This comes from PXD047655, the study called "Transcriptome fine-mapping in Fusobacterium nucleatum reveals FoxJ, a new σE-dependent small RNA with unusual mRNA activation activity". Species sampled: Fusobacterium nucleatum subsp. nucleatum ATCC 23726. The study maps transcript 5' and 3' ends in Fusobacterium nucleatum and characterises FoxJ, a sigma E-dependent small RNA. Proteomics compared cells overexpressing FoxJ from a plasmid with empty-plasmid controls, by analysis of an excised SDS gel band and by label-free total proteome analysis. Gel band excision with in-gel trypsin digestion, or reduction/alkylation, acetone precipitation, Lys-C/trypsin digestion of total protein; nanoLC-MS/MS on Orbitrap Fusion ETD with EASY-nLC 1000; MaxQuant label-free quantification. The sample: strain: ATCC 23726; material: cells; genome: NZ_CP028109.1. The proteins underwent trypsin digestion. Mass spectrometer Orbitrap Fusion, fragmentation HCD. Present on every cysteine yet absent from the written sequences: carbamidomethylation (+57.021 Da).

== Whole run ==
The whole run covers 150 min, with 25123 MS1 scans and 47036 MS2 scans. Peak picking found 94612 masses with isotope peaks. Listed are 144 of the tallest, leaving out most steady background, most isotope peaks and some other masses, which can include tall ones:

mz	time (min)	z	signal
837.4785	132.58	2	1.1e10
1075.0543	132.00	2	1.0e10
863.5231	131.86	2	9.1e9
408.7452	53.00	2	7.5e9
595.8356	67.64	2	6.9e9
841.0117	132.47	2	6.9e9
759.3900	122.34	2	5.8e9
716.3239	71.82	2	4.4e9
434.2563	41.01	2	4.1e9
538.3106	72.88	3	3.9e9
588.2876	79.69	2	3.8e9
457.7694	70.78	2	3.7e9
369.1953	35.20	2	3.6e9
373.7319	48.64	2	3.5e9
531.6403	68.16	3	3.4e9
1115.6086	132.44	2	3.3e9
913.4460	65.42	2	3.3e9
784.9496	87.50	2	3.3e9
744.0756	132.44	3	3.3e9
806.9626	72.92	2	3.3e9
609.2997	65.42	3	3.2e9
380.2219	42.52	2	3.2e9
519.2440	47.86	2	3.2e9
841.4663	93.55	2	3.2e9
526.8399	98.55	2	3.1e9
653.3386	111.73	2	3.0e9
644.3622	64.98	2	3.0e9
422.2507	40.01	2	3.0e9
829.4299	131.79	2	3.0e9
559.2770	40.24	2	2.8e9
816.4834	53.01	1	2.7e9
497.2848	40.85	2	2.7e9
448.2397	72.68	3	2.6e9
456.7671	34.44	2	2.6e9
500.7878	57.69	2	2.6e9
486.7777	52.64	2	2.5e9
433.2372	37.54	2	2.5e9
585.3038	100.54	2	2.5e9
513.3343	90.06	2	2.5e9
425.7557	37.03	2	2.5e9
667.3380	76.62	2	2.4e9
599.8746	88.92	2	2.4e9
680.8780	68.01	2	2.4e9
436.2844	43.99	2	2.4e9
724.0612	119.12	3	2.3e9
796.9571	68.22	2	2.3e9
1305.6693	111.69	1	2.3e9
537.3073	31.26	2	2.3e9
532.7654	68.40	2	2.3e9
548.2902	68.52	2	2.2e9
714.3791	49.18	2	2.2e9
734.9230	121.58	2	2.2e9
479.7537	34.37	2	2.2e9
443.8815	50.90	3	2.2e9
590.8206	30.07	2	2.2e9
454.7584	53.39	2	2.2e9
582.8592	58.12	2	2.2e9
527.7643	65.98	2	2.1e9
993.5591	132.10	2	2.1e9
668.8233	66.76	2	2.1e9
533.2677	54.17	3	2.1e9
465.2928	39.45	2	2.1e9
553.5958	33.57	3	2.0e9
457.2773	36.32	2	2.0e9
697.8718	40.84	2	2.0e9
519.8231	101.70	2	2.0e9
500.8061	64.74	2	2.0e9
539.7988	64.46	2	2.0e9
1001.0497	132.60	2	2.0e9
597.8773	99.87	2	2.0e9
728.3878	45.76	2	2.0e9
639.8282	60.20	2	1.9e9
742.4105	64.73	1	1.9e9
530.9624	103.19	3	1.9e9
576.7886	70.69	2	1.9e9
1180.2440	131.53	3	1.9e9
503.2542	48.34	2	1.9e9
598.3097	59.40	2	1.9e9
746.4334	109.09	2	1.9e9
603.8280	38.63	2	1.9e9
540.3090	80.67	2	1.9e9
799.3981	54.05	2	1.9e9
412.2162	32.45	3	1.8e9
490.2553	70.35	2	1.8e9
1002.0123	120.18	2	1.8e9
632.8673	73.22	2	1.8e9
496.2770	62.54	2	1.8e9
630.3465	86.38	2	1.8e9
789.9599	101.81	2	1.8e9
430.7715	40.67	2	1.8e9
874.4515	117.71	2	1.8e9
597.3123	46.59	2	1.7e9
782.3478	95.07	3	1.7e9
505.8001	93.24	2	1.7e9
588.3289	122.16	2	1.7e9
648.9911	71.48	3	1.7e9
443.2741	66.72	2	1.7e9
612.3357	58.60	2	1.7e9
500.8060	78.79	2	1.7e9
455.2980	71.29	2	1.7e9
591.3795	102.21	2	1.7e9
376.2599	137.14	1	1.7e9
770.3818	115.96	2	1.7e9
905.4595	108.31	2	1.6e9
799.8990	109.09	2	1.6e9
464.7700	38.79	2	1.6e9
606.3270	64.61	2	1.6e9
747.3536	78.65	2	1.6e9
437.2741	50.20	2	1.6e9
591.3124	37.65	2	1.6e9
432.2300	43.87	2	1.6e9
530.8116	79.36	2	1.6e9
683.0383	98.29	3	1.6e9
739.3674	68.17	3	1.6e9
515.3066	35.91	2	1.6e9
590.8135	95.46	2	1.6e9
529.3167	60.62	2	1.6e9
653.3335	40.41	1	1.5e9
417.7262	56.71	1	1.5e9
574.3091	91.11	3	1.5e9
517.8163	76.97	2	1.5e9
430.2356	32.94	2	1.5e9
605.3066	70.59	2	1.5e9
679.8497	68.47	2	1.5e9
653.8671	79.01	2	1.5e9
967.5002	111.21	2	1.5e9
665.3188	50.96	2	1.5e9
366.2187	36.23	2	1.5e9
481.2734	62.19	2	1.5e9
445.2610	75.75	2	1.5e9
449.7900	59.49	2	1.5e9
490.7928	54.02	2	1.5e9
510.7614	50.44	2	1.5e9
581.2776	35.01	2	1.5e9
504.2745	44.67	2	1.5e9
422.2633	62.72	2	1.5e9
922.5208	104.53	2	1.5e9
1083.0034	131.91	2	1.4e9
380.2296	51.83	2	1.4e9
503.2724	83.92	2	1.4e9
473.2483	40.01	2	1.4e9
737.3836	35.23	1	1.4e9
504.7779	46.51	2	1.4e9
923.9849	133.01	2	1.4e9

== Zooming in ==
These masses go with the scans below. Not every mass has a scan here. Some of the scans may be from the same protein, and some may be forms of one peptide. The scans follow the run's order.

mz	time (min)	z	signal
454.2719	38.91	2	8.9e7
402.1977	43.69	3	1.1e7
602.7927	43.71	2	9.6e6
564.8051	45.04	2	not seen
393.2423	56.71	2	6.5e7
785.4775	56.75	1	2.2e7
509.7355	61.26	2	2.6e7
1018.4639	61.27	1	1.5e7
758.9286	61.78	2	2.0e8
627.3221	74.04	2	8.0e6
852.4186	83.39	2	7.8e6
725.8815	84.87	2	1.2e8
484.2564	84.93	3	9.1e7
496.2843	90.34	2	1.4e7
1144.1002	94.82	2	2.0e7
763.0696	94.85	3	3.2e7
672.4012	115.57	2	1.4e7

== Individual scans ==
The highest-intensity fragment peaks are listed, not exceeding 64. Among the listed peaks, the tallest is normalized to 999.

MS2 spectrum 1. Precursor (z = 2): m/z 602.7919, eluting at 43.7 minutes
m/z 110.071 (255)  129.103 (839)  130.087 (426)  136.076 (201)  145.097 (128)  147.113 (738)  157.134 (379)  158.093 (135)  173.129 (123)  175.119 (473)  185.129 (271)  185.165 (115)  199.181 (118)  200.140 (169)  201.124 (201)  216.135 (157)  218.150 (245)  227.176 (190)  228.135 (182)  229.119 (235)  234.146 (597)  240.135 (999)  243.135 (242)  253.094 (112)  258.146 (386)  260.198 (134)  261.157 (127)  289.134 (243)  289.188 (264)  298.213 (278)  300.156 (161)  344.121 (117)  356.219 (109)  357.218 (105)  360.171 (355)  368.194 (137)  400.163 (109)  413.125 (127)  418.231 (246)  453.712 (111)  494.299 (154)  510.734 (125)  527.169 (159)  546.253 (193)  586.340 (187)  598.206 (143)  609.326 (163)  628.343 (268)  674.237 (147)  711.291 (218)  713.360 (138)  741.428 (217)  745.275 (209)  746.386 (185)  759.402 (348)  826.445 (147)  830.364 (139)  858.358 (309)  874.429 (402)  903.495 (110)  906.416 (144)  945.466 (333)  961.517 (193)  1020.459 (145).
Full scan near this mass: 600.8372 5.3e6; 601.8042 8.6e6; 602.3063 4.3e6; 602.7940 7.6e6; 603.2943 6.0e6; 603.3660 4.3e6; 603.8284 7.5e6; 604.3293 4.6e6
Best hit: IANCHDFISK (99%)
Source protein: ABC transporter, ATP-binding protein (HMPREF0397_0258, D5RAM3)
Identified fragments: 129.103 is y1-H2O; 147.113 is y1; 234.146 is y2; 130.087 is y1-NH3; 157.134 is a2; 858.358 is b7; 185.129 is b2; 110.071 is imm. H; 711.291 is b6; 546.253 is y9++; 746.386 is y6; 609.326 is y5; 527.169 is internal-NCHD; 216.135 is y2-H2O; 494.299 is y4; 1020.459 is y8; 906.416 is y7; 830.364 is a7; 413.125 is internal-CHD; 510.734 is y8++; 453.712 is y7++; 400.163 is internal-HDF

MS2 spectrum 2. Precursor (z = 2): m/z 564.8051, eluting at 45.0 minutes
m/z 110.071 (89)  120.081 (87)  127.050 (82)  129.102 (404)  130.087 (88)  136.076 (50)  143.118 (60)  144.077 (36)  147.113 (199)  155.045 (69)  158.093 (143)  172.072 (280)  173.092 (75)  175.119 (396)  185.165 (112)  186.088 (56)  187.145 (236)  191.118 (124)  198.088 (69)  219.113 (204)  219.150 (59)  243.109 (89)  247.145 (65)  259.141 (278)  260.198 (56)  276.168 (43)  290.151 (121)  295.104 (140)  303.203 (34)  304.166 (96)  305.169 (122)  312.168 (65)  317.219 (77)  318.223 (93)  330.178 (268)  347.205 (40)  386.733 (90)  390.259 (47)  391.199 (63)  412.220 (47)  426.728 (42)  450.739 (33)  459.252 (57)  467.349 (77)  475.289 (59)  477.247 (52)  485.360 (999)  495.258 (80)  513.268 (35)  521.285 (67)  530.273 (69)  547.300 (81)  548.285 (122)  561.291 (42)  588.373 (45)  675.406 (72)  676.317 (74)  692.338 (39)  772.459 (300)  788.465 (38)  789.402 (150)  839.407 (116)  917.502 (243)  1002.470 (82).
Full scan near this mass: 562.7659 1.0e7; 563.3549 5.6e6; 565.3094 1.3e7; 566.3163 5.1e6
Best hit: GNANPSLNTIK (99%)
Source protein: DNA-binding helix-turn-helix protein (HMPREF0397_0200, D5RAG5)
Identified fragments: 129.102 is y1-H2O; 772.459 is y7; 172.072 is b2; 147.113 is y1; 386.733 is y7++; 243.109 is b3; 130.087 is y1-NH3; 675.406 is y6; 155.045 is b2-NH3; 475.289 is y4; 260.198 is y2; 588.373 is y5; 144.077 is a2

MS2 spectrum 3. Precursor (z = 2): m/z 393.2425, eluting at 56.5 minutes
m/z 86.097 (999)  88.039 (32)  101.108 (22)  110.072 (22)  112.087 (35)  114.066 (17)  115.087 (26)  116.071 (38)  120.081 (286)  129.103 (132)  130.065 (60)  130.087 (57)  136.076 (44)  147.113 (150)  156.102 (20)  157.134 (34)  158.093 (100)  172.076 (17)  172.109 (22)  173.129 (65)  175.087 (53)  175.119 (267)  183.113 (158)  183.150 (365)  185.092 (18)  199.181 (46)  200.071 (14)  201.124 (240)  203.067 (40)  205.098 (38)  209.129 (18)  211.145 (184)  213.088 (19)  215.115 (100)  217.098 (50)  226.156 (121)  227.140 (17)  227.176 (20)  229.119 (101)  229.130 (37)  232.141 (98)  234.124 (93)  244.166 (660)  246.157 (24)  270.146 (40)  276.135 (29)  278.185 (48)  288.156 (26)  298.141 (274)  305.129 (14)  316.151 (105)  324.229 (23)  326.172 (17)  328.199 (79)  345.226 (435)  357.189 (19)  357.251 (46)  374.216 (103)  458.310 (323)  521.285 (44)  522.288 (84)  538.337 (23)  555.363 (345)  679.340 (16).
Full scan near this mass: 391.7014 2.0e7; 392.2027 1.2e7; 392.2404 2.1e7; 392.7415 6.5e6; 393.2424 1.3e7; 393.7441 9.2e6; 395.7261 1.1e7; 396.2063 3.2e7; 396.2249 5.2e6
Best hit: IDSIIPK (95%)
Source protein: Fe(3+) ions import ATP-binding protein FbpC (fbpC, Q8RGC8)
Identified fragments: 86.097 is imm. L/I; 244.166 is y2; 298.141 is b3-H2O; 201.124 is a2; 147.113 is y1; 129.103 is y1-H2O; 226.156 is y2-H2O; 316.151 is b3; 229.119 is b2; 130.087 is y1-NH3; 357.251 is y3; 88.039 is imm. D; 288.156 is a3; 324.229 is internal-IIP; 101.108 is imm. K; 227.140 is y2-NH3
Likely also present: IDPIIGR, 2+, precursor 392.24. Ions: 175.119 is y1; 232.141 is y2; 326.172 is b3; 345.226 is y3; 458.310 is y4; 555.363 is y5

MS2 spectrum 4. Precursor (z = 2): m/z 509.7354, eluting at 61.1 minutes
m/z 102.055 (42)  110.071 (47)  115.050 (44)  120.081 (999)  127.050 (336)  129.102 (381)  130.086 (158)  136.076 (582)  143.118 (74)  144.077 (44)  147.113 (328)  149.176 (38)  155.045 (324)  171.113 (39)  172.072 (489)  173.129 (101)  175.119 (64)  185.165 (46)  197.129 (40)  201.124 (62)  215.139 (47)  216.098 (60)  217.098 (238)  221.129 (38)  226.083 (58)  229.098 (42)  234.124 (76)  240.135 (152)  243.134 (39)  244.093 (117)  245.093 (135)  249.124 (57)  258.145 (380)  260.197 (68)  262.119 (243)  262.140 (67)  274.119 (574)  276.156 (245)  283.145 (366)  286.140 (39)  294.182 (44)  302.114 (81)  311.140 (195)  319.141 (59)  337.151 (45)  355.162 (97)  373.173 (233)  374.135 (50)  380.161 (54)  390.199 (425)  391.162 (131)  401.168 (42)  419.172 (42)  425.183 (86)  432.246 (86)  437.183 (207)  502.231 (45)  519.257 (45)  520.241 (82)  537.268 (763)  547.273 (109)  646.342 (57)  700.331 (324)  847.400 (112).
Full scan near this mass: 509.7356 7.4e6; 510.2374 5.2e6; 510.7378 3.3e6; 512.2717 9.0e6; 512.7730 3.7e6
Best hit: GNFYFNEK (99%)
Source protein: Fe(3+) ions import ATP-binding protein FbpC (fbpC, Q8RGC8)
Identified fragments: 120.081 is imm. F; 537.268 is y4; 136.076 is imm. Y; 172.072 is b2; 390.199 is y3; 129.102 is y1-H2O; 258.145 is y2-H2O; 283.145 is internal-FY-CO; 147.113 is y1; 700.331 is y5; 155.045 is b2-NH3; 276.156 is y2; 262.119 is internal-NF; 373.173 is y3-NH3; 311.140 is internal-FY; 130.086 is y1-NH3; 391.162 is internal-FNE; 244.093 is internal-NE; 847.400 is y6; 425.183 is internal-NFY; 520.241 is y4-NH3; 302.114 is b3-NH3; 234.124 is internal-NF-CO; 216.098 is internal-NE-CO; 319.141 is b3; 226.083 is internal-NE-H2O; 519.257 is y4-H2O; 144.077 is a2; 102.055 is imm. E

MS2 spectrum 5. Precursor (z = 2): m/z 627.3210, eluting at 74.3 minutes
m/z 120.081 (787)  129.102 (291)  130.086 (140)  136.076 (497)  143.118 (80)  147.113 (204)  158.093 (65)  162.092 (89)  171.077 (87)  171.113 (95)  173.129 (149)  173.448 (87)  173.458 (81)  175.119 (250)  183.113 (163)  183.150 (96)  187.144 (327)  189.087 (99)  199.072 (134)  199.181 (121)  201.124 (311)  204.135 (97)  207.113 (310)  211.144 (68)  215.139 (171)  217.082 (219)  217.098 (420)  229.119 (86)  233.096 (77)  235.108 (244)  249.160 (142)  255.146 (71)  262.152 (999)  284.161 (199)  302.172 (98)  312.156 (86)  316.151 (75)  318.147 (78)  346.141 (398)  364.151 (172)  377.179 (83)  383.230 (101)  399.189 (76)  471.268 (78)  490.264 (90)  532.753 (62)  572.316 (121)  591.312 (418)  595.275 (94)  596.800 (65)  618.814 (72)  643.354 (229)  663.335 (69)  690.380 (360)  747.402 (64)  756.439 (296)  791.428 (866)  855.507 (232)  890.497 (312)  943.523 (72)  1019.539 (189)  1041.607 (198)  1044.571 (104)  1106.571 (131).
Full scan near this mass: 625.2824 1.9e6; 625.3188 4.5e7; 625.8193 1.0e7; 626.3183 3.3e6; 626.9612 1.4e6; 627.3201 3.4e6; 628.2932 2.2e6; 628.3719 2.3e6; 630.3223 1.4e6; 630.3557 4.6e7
Best hit: FSEVTVTLDSR (99%)
Source protein: Pyridoxamine 5'-phosphate oxidase family protein (pdxH, D5RES8)
Identified fragments: 262.152 is y2; 791.428 is y7; 120.081 is imm. F; 217.098 is b2-H2O; 591.312 is y5; 346.141 is b3-H2O; 690.380 is y6; 187.144 is internal-TL-CO; 890.497 is y8; 201.124 is internal-VT; 207.113 is a2; 175.119 is y1; 235.108 is b2; 217.082 is internal-SE; 284.161 is internal-TVT-H2O; 1019.539 is y9; 364.151 is b3; 215.139 is internal-TL; 183.113 is internal-VT-H2O; 173.129 is internal-VT-CO; 199.072 is internal-SE-H2O; 1106.571 is y10; 189.087 is internal-SE-CO; 302.172 is internal-TVT; 490.264 is y4; 229.119 is internal-EV; 377.179 is y3; 316.151 is internal-SEV; 618.814 is parent-NH3++; 663.335 is b6; 158.093 is y1-NH3

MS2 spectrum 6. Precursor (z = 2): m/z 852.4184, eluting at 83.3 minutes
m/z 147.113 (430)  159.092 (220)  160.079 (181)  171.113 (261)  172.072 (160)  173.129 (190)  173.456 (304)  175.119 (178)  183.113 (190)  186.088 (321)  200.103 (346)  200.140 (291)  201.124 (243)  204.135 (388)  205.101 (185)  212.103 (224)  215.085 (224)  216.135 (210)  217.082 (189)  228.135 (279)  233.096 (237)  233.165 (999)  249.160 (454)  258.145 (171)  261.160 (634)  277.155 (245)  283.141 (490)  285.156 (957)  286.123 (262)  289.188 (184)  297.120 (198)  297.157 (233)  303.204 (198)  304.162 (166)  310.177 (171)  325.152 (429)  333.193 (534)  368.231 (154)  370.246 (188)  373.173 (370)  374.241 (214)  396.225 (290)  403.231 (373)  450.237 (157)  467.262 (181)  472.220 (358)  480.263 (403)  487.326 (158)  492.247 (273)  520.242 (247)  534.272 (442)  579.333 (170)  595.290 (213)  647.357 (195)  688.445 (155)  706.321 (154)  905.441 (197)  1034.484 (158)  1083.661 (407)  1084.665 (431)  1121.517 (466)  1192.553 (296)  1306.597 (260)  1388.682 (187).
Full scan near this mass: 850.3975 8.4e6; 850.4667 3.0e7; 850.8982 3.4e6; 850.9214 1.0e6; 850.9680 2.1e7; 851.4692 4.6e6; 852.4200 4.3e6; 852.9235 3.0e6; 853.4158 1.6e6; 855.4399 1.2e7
Best hit: IGNLNASEEEIMNAAK (99%)
Source protein: ABC transporter, ATP-binding protein (HMPREF0397_0258, D5RAM3)
Identified fragments: 285.156 is b3; 1121.517 is y10; 534.272 is y5; 147.113 is y1; 403.231 is y4; 1192.553 is y11; 200.140 is y2-H2O; 171.113 is b2; 1306.597 is y12; 201.124 is y2-NH3; 905.441 is y8; 647.357 is y6; 289.188 is y3; 1034.484 is y9

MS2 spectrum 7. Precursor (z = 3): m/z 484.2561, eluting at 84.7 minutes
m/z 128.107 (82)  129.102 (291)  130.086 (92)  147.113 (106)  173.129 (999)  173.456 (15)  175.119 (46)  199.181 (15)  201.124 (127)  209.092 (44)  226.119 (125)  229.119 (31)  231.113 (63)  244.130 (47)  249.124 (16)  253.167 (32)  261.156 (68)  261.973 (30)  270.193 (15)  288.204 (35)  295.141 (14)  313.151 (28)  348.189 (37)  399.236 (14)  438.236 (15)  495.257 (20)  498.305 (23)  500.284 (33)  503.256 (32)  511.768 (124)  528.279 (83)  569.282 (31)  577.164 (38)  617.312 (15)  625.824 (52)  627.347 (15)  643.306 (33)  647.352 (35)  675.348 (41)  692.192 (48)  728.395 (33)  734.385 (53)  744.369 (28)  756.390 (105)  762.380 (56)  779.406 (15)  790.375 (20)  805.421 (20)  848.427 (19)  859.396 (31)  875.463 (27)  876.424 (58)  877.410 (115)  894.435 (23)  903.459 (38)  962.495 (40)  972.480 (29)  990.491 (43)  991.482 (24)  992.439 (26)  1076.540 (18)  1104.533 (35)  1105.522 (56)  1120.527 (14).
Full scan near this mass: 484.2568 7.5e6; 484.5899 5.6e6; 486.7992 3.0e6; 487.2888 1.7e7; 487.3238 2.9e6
Best hit: SILDLREEFSNK (99%)
Source protein: Pyridoxamine 5'-phosphate oxidase family protein (pdxH, D5RES8)
Identified fragments: 173.129 is a2; 129.102 is y1-H2O; 201.124 is b2; 511.768 is y8++; 147.113 is y1; 130.086 is y1-NH3; 528.279 is internal-LREE; 261.156 is y2; 625.824 is y10++; 244.130 is y2-NH3; 348.189 is y3; 503.256 is y8-NH3++; 229.119 is internal-LD; 569.282 is y9++; 498.305 is internal-LDLR; 495.257 is y4; 617.312 is y10-NH3++; 270.193 is internal-LR; 399.236 is internal-LRE; 1120.527 is y9-NH3

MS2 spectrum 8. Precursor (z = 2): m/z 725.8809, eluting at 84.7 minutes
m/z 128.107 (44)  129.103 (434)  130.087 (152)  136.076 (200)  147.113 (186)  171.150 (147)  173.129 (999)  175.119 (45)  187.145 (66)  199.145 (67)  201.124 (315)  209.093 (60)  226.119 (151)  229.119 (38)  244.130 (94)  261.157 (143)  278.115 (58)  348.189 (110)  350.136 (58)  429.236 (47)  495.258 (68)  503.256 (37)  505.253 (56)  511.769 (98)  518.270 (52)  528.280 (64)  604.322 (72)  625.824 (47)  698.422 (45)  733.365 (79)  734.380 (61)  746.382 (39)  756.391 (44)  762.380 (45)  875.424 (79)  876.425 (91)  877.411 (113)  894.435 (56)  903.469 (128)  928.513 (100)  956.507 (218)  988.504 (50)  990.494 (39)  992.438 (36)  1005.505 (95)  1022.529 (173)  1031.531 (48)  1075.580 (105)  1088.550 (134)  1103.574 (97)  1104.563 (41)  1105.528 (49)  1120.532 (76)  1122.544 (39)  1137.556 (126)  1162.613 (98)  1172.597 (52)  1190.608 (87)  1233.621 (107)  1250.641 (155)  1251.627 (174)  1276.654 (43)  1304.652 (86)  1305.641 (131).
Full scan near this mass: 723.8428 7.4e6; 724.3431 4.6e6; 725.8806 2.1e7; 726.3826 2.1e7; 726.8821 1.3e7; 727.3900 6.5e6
The same neutral mass as scan 7, at another charge and at about the same time. Shared peaks include scan 7's b2, y1, y2, y3, y4, y8++ and y10++.
Best hit: SILDLREEFSNK (99%)
Source protein: Pyridoxamine 5'-phosphate oxidase family protein (pdxH, D5RES8)
Identified fragments: 173.129 is a2; 129.103 is y1-H2O; 201.124 is b2; 956.507 is b8; 147.113 is y1; 1022.529 is y8; 1250.641 is y10; 130.087 is y1-NH3; 261.157 is y2; 1137.556 is y9; 348.189 is y3; 1233.621 is y10-NH3; 1075.580 is a9; 928.513 is a8; 1162.613 is a10; 511.769 is y8++; 1103.574 is b9; 1005.505 is y8-NH3; 244.130 is y2-NH3; 1190.608 is b10; 1304.652 is b11; 1120.532 is y9-NH3; 495.258 is y4; 528.280 is internal-LREE; 1172.597 is b10-H2O; 625.824 is y10++; 429.236 is b4; 698.422 is b6; 1276.654 is a11; 229.119 is internal-LD; 503.256 is y8-NH3++

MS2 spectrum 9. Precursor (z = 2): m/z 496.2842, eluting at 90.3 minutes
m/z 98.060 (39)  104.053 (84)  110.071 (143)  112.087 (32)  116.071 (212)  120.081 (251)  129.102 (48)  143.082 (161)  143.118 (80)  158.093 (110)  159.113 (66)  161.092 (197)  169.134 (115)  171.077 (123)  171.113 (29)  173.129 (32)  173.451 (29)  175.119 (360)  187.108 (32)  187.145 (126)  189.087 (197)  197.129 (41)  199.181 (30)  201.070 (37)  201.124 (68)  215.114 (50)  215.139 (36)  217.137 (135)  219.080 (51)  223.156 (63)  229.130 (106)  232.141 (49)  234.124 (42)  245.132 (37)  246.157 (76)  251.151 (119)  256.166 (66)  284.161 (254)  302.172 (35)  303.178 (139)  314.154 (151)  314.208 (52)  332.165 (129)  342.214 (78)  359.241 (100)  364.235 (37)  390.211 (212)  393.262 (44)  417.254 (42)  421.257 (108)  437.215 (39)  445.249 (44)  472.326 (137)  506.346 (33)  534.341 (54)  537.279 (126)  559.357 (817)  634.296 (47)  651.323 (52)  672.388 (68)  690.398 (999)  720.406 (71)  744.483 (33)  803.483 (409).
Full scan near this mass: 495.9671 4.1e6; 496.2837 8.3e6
Best hit: STIMSLIAR (99%)
Source protein: ABC transporter, ATP-binding protein (HMPREF0397_0258, D5RAM3)
Identified fragments: 690.398 is y6; 559.357 is y5; 803.483 is y7; 175.119 is y1; 284.161 is b3-H2O; 189.087 is b2; 161.092 is a2; 314.154 is internal-IMS-H2O; 472.326 is y4; 217.137 is internal-IM-CO; 332.165 is internal-IMS; 187.145 is internal-TI-CO; 171.077 is b2-H2O; 158.093 is y1-NH3; 229.130 is y2-NH3; 359.241 is y3; 104.053 is imm. M; 342.214 is y3-NH3; 246.157 is y2; 672.388 is y6-H2O; 201.124 is internal-SL; 314.208 is internal-SLI; 219.080 is internal-MS; 445.249 is internal-IMSL; 197.129 is internal-TI-H2O; 201.070 is internal-MS-H2O; 245.132 is internal-IM; 215.139 is internal-TI; 302.172 is b3; 173.129 is internal-SL-CO; 112.087 is imm. R-NH3

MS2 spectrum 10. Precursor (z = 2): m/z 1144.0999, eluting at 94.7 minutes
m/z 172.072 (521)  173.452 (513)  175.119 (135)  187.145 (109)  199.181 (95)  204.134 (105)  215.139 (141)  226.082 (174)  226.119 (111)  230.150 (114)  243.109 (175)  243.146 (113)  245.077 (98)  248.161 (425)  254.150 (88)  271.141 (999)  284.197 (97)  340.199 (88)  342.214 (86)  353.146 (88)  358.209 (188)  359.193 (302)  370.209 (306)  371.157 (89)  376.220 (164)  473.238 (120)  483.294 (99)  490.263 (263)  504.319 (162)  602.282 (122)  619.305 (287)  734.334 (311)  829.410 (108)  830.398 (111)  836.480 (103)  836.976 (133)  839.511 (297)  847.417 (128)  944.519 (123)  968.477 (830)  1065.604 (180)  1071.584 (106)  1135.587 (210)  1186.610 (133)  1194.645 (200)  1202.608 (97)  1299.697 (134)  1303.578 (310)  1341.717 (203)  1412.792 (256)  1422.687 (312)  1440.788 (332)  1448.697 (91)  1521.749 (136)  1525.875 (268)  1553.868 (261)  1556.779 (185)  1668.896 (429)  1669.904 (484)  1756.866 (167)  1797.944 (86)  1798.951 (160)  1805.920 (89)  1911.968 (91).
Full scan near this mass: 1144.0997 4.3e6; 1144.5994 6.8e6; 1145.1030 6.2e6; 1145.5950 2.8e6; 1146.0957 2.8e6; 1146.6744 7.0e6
Best hit: GNVVISIRPEEFVIDENQTK (99%)
Source protein: Fe(3+) ions import ATP-binding protein FbpC (fbpC, Q8RGC8)
Identified fragments: 271.141 is b3; 172.072 is b2; 1669.904 is b15 13C; 1668.896 is b15; 248.161 is y2; 1440.788 is b13; 734.334 is y6; 370.209 is b4; 359.193 is y3-NH3; 839.511 is b8; 619.305 is y5; 1525.875 is a14; 490.263 is y4; 1553.868 is b14; 1412.792 is a13; 1135.587 is parent-NH3++; 1341.717 is b12; 1194.645 is b11; 358.209 is y3-H2O; 1065.604 is b10; 243.109 is internal-NQ; 376.220 is y3; 1798.951 is b16 13C; 847.417 is y7; 602.282 is y5-NH3; 473.238 is y4-NH3; 230.150 is y2-H2O; 243.146 is a3; 830.398 is y7-NH3; 829.410 is y7-H2O; 483.294 is b5; 245.077 is internal-DE; 1448.697 is y12; 1911.968 is b17; 342.214 is a4; 1797.944 is b16

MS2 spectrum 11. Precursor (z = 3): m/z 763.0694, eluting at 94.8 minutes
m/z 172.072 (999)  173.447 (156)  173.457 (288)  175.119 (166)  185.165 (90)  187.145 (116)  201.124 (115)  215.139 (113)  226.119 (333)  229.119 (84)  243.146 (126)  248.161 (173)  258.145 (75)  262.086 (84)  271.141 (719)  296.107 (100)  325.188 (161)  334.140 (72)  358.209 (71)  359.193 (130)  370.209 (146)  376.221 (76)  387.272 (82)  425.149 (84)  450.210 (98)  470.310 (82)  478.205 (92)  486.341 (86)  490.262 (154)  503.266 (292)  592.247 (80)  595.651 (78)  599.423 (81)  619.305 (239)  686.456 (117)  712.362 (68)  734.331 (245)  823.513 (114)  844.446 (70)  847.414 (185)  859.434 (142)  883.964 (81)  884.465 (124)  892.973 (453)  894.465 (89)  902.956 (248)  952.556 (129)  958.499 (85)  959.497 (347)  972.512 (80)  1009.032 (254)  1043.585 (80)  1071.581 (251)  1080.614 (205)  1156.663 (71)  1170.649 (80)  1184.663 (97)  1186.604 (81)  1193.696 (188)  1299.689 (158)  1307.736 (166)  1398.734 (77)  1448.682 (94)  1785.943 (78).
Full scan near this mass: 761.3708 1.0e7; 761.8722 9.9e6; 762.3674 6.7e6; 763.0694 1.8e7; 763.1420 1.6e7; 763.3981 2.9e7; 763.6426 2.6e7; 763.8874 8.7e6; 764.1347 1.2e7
Same neutral mass as scan 10, in a different charge state and at about the same time. Recurring here: that scan's b4, y2, y3, y4, y5, y6, y7 and y12.
Best hit: GNVVISIRPEEFVIDENQTK (99%)
Source protein: Fe(3+) ions import ATP-binding protein FbpC (fbpC, Q8RGC8)
Identified fragments: 172.072 is b2; 271.141 is b3; 959.497 is y16++; 1009.032 is y17++; 902.956 is y15++; 734.331 is y6; 619.305 is y5; 847.414 is y7; 248.161 is y2; 490.262 is y4; 370.209 is b4; 859.434 is y14++; 359.193 is y3-NH3; 243.146 is a3; 201.124 is internal-IS; 1448.682 is y12; 229.119 is internal-ID; 470.310 is internal-ISIR; 376.221 is y3; 358.209 is y3-H2O

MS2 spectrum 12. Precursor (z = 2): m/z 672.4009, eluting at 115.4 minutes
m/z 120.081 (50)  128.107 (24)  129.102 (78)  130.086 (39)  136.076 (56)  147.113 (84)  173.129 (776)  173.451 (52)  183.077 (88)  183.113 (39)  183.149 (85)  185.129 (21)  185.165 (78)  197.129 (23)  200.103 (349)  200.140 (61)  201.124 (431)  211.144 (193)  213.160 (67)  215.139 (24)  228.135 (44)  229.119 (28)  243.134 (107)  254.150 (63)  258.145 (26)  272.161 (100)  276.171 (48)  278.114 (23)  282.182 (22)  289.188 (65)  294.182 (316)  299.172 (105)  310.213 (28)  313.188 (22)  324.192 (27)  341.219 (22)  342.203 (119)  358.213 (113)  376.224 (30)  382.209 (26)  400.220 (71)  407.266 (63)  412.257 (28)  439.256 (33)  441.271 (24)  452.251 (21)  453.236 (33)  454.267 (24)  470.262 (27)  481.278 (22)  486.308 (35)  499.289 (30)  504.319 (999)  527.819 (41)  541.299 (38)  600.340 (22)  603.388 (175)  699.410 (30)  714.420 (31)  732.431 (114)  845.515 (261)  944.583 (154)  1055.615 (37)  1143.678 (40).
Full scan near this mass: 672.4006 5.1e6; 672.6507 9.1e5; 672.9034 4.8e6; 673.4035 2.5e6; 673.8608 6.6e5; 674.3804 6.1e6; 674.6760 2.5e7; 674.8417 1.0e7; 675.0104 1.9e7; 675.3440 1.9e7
Best hit: SIAQVLEVPLFK (99%)
Source protein: DNA-binding helix-turn-helix protein (HMPREF0397_0200, D5RAG5)
Identified fragments: 504.319 is y4; 173.129 is a2; 201.124 is b2; 200.103 is internal-AQ; 294.182 is y2; 845.515 is y7; 211.144 is internal-PL; 603.388 is y5; 944.583 is y8; 342.203 is internal-VLE; 732.431 is y6; 358.213 is internal-PLF; 243.134 is internal-LE; 299.172 is internal-AQV; 272.161 is b3; 183.149 is internal-PL-CO; 147.113 is y1; 129.102 is y1-H2O; 185.165 is internal-VL-CO; 400.220 is b4; 213.160 is internal-VL; 407.266 is y3; 254.150 is b3-H2O; 200.140 is internal-QV-CO; 120.081 is imm. F; 276.171 is y2-H2O; 228.135 is internal-QV; 527.819 is y9-H2O++; 1143.678 is y10; 130.086 is y1-NH3; 183.113 is b2-H2O; 1055.615 is y9-NH3; 486.308 is y4-H2O; 439.256 is internal-LEVP; 714.420 is y6-H2O; 499.289 is b5; 310.213 is internal-VPL; 412.257 is internal-IAQV; 229.119 is internal-EV; 470.262 is internal-QVLE; 324.192 is internal-VLE-H2O; 382.209 is b4-H2O; 441.271 is internal-VLEV; 215.139 is internal-LE-CO; 197.129 is internal-VP; 341.219 is internal-QVL; 481.278 is b5-H2O; 313.188 is internal-IAQ; 185.129 is internal-IA

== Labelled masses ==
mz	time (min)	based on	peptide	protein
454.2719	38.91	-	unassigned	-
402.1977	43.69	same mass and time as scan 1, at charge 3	IANCHDFISK	ABC transporter, ATP-binding protein (D5RAM3)
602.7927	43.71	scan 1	IANCHDFISK	ABC transporter, ATP-binding protein (D5RAM3)
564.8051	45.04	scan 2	GNANPSLNTIK	DNA-binding helix-turn-helix protein (D5RAG5)
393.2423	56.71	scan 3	IDSIIPK	fbpC
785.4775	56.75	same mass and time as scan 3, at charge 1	IDSIIPK	fbpC
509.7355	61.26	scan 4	GNFYFNEK	fbpC
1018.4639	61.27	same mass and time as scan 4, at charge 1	GNFYFNEK	fbpC
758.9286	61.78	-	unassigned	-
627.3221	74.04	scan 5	FSEVTVTLDSR	pdxH
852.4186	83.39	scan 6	IGNLNASEEEIMNAAK	ABC transporter, ATP-binding protein (D5RAM3)
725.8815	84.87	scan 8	SILDLREEFSNK	pdxH
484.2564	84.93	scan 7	SILDLREEFSNK	pdxH
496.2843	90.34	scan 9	STIMSLIAR	ABC transporter, ATP-binding protein (D5RAM3)
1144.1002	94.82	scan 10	GNVVISIRPEEFVIDENQTK	fbpC
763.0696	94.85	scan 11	GNVVISIRPEEFVIDENQTK	fbpC
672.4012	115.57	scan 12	SIAQVLEVPLFK	DNA-binding helix-turn-helix protein (D5RAG5)

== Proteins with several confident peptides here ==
- Scans 1, 6 and 9: 3 peptides of ABC transporter, ATP-binding protein (HMPREF0397_0258, D5RAM3). These scans cover residues 371-379 and 427-452 of its 574 residues.
- Scans 2 and 12: 2 peptides of DNA-binding helix-turn-helix protein (HMPREF0397_0200, D5RAG5). These scans cover residues 62-84 of its 205 residues.
- Scans 3, 4, 10 and 11: 3 peptides of Fe(3+) ions import ATP-binding protein FbpC (fbpC, Q8RGC8). These scans cover residues 59-66, 270-289 and 326-332 of its 371 residues.
- Scans 5, 7 and 8: 2 peptides of Pyridoxamine 5'-phosphate oxidase family protein (pdxH, D5RES8). These scans cover residues 90-101 and 123-133 of its 140 residues.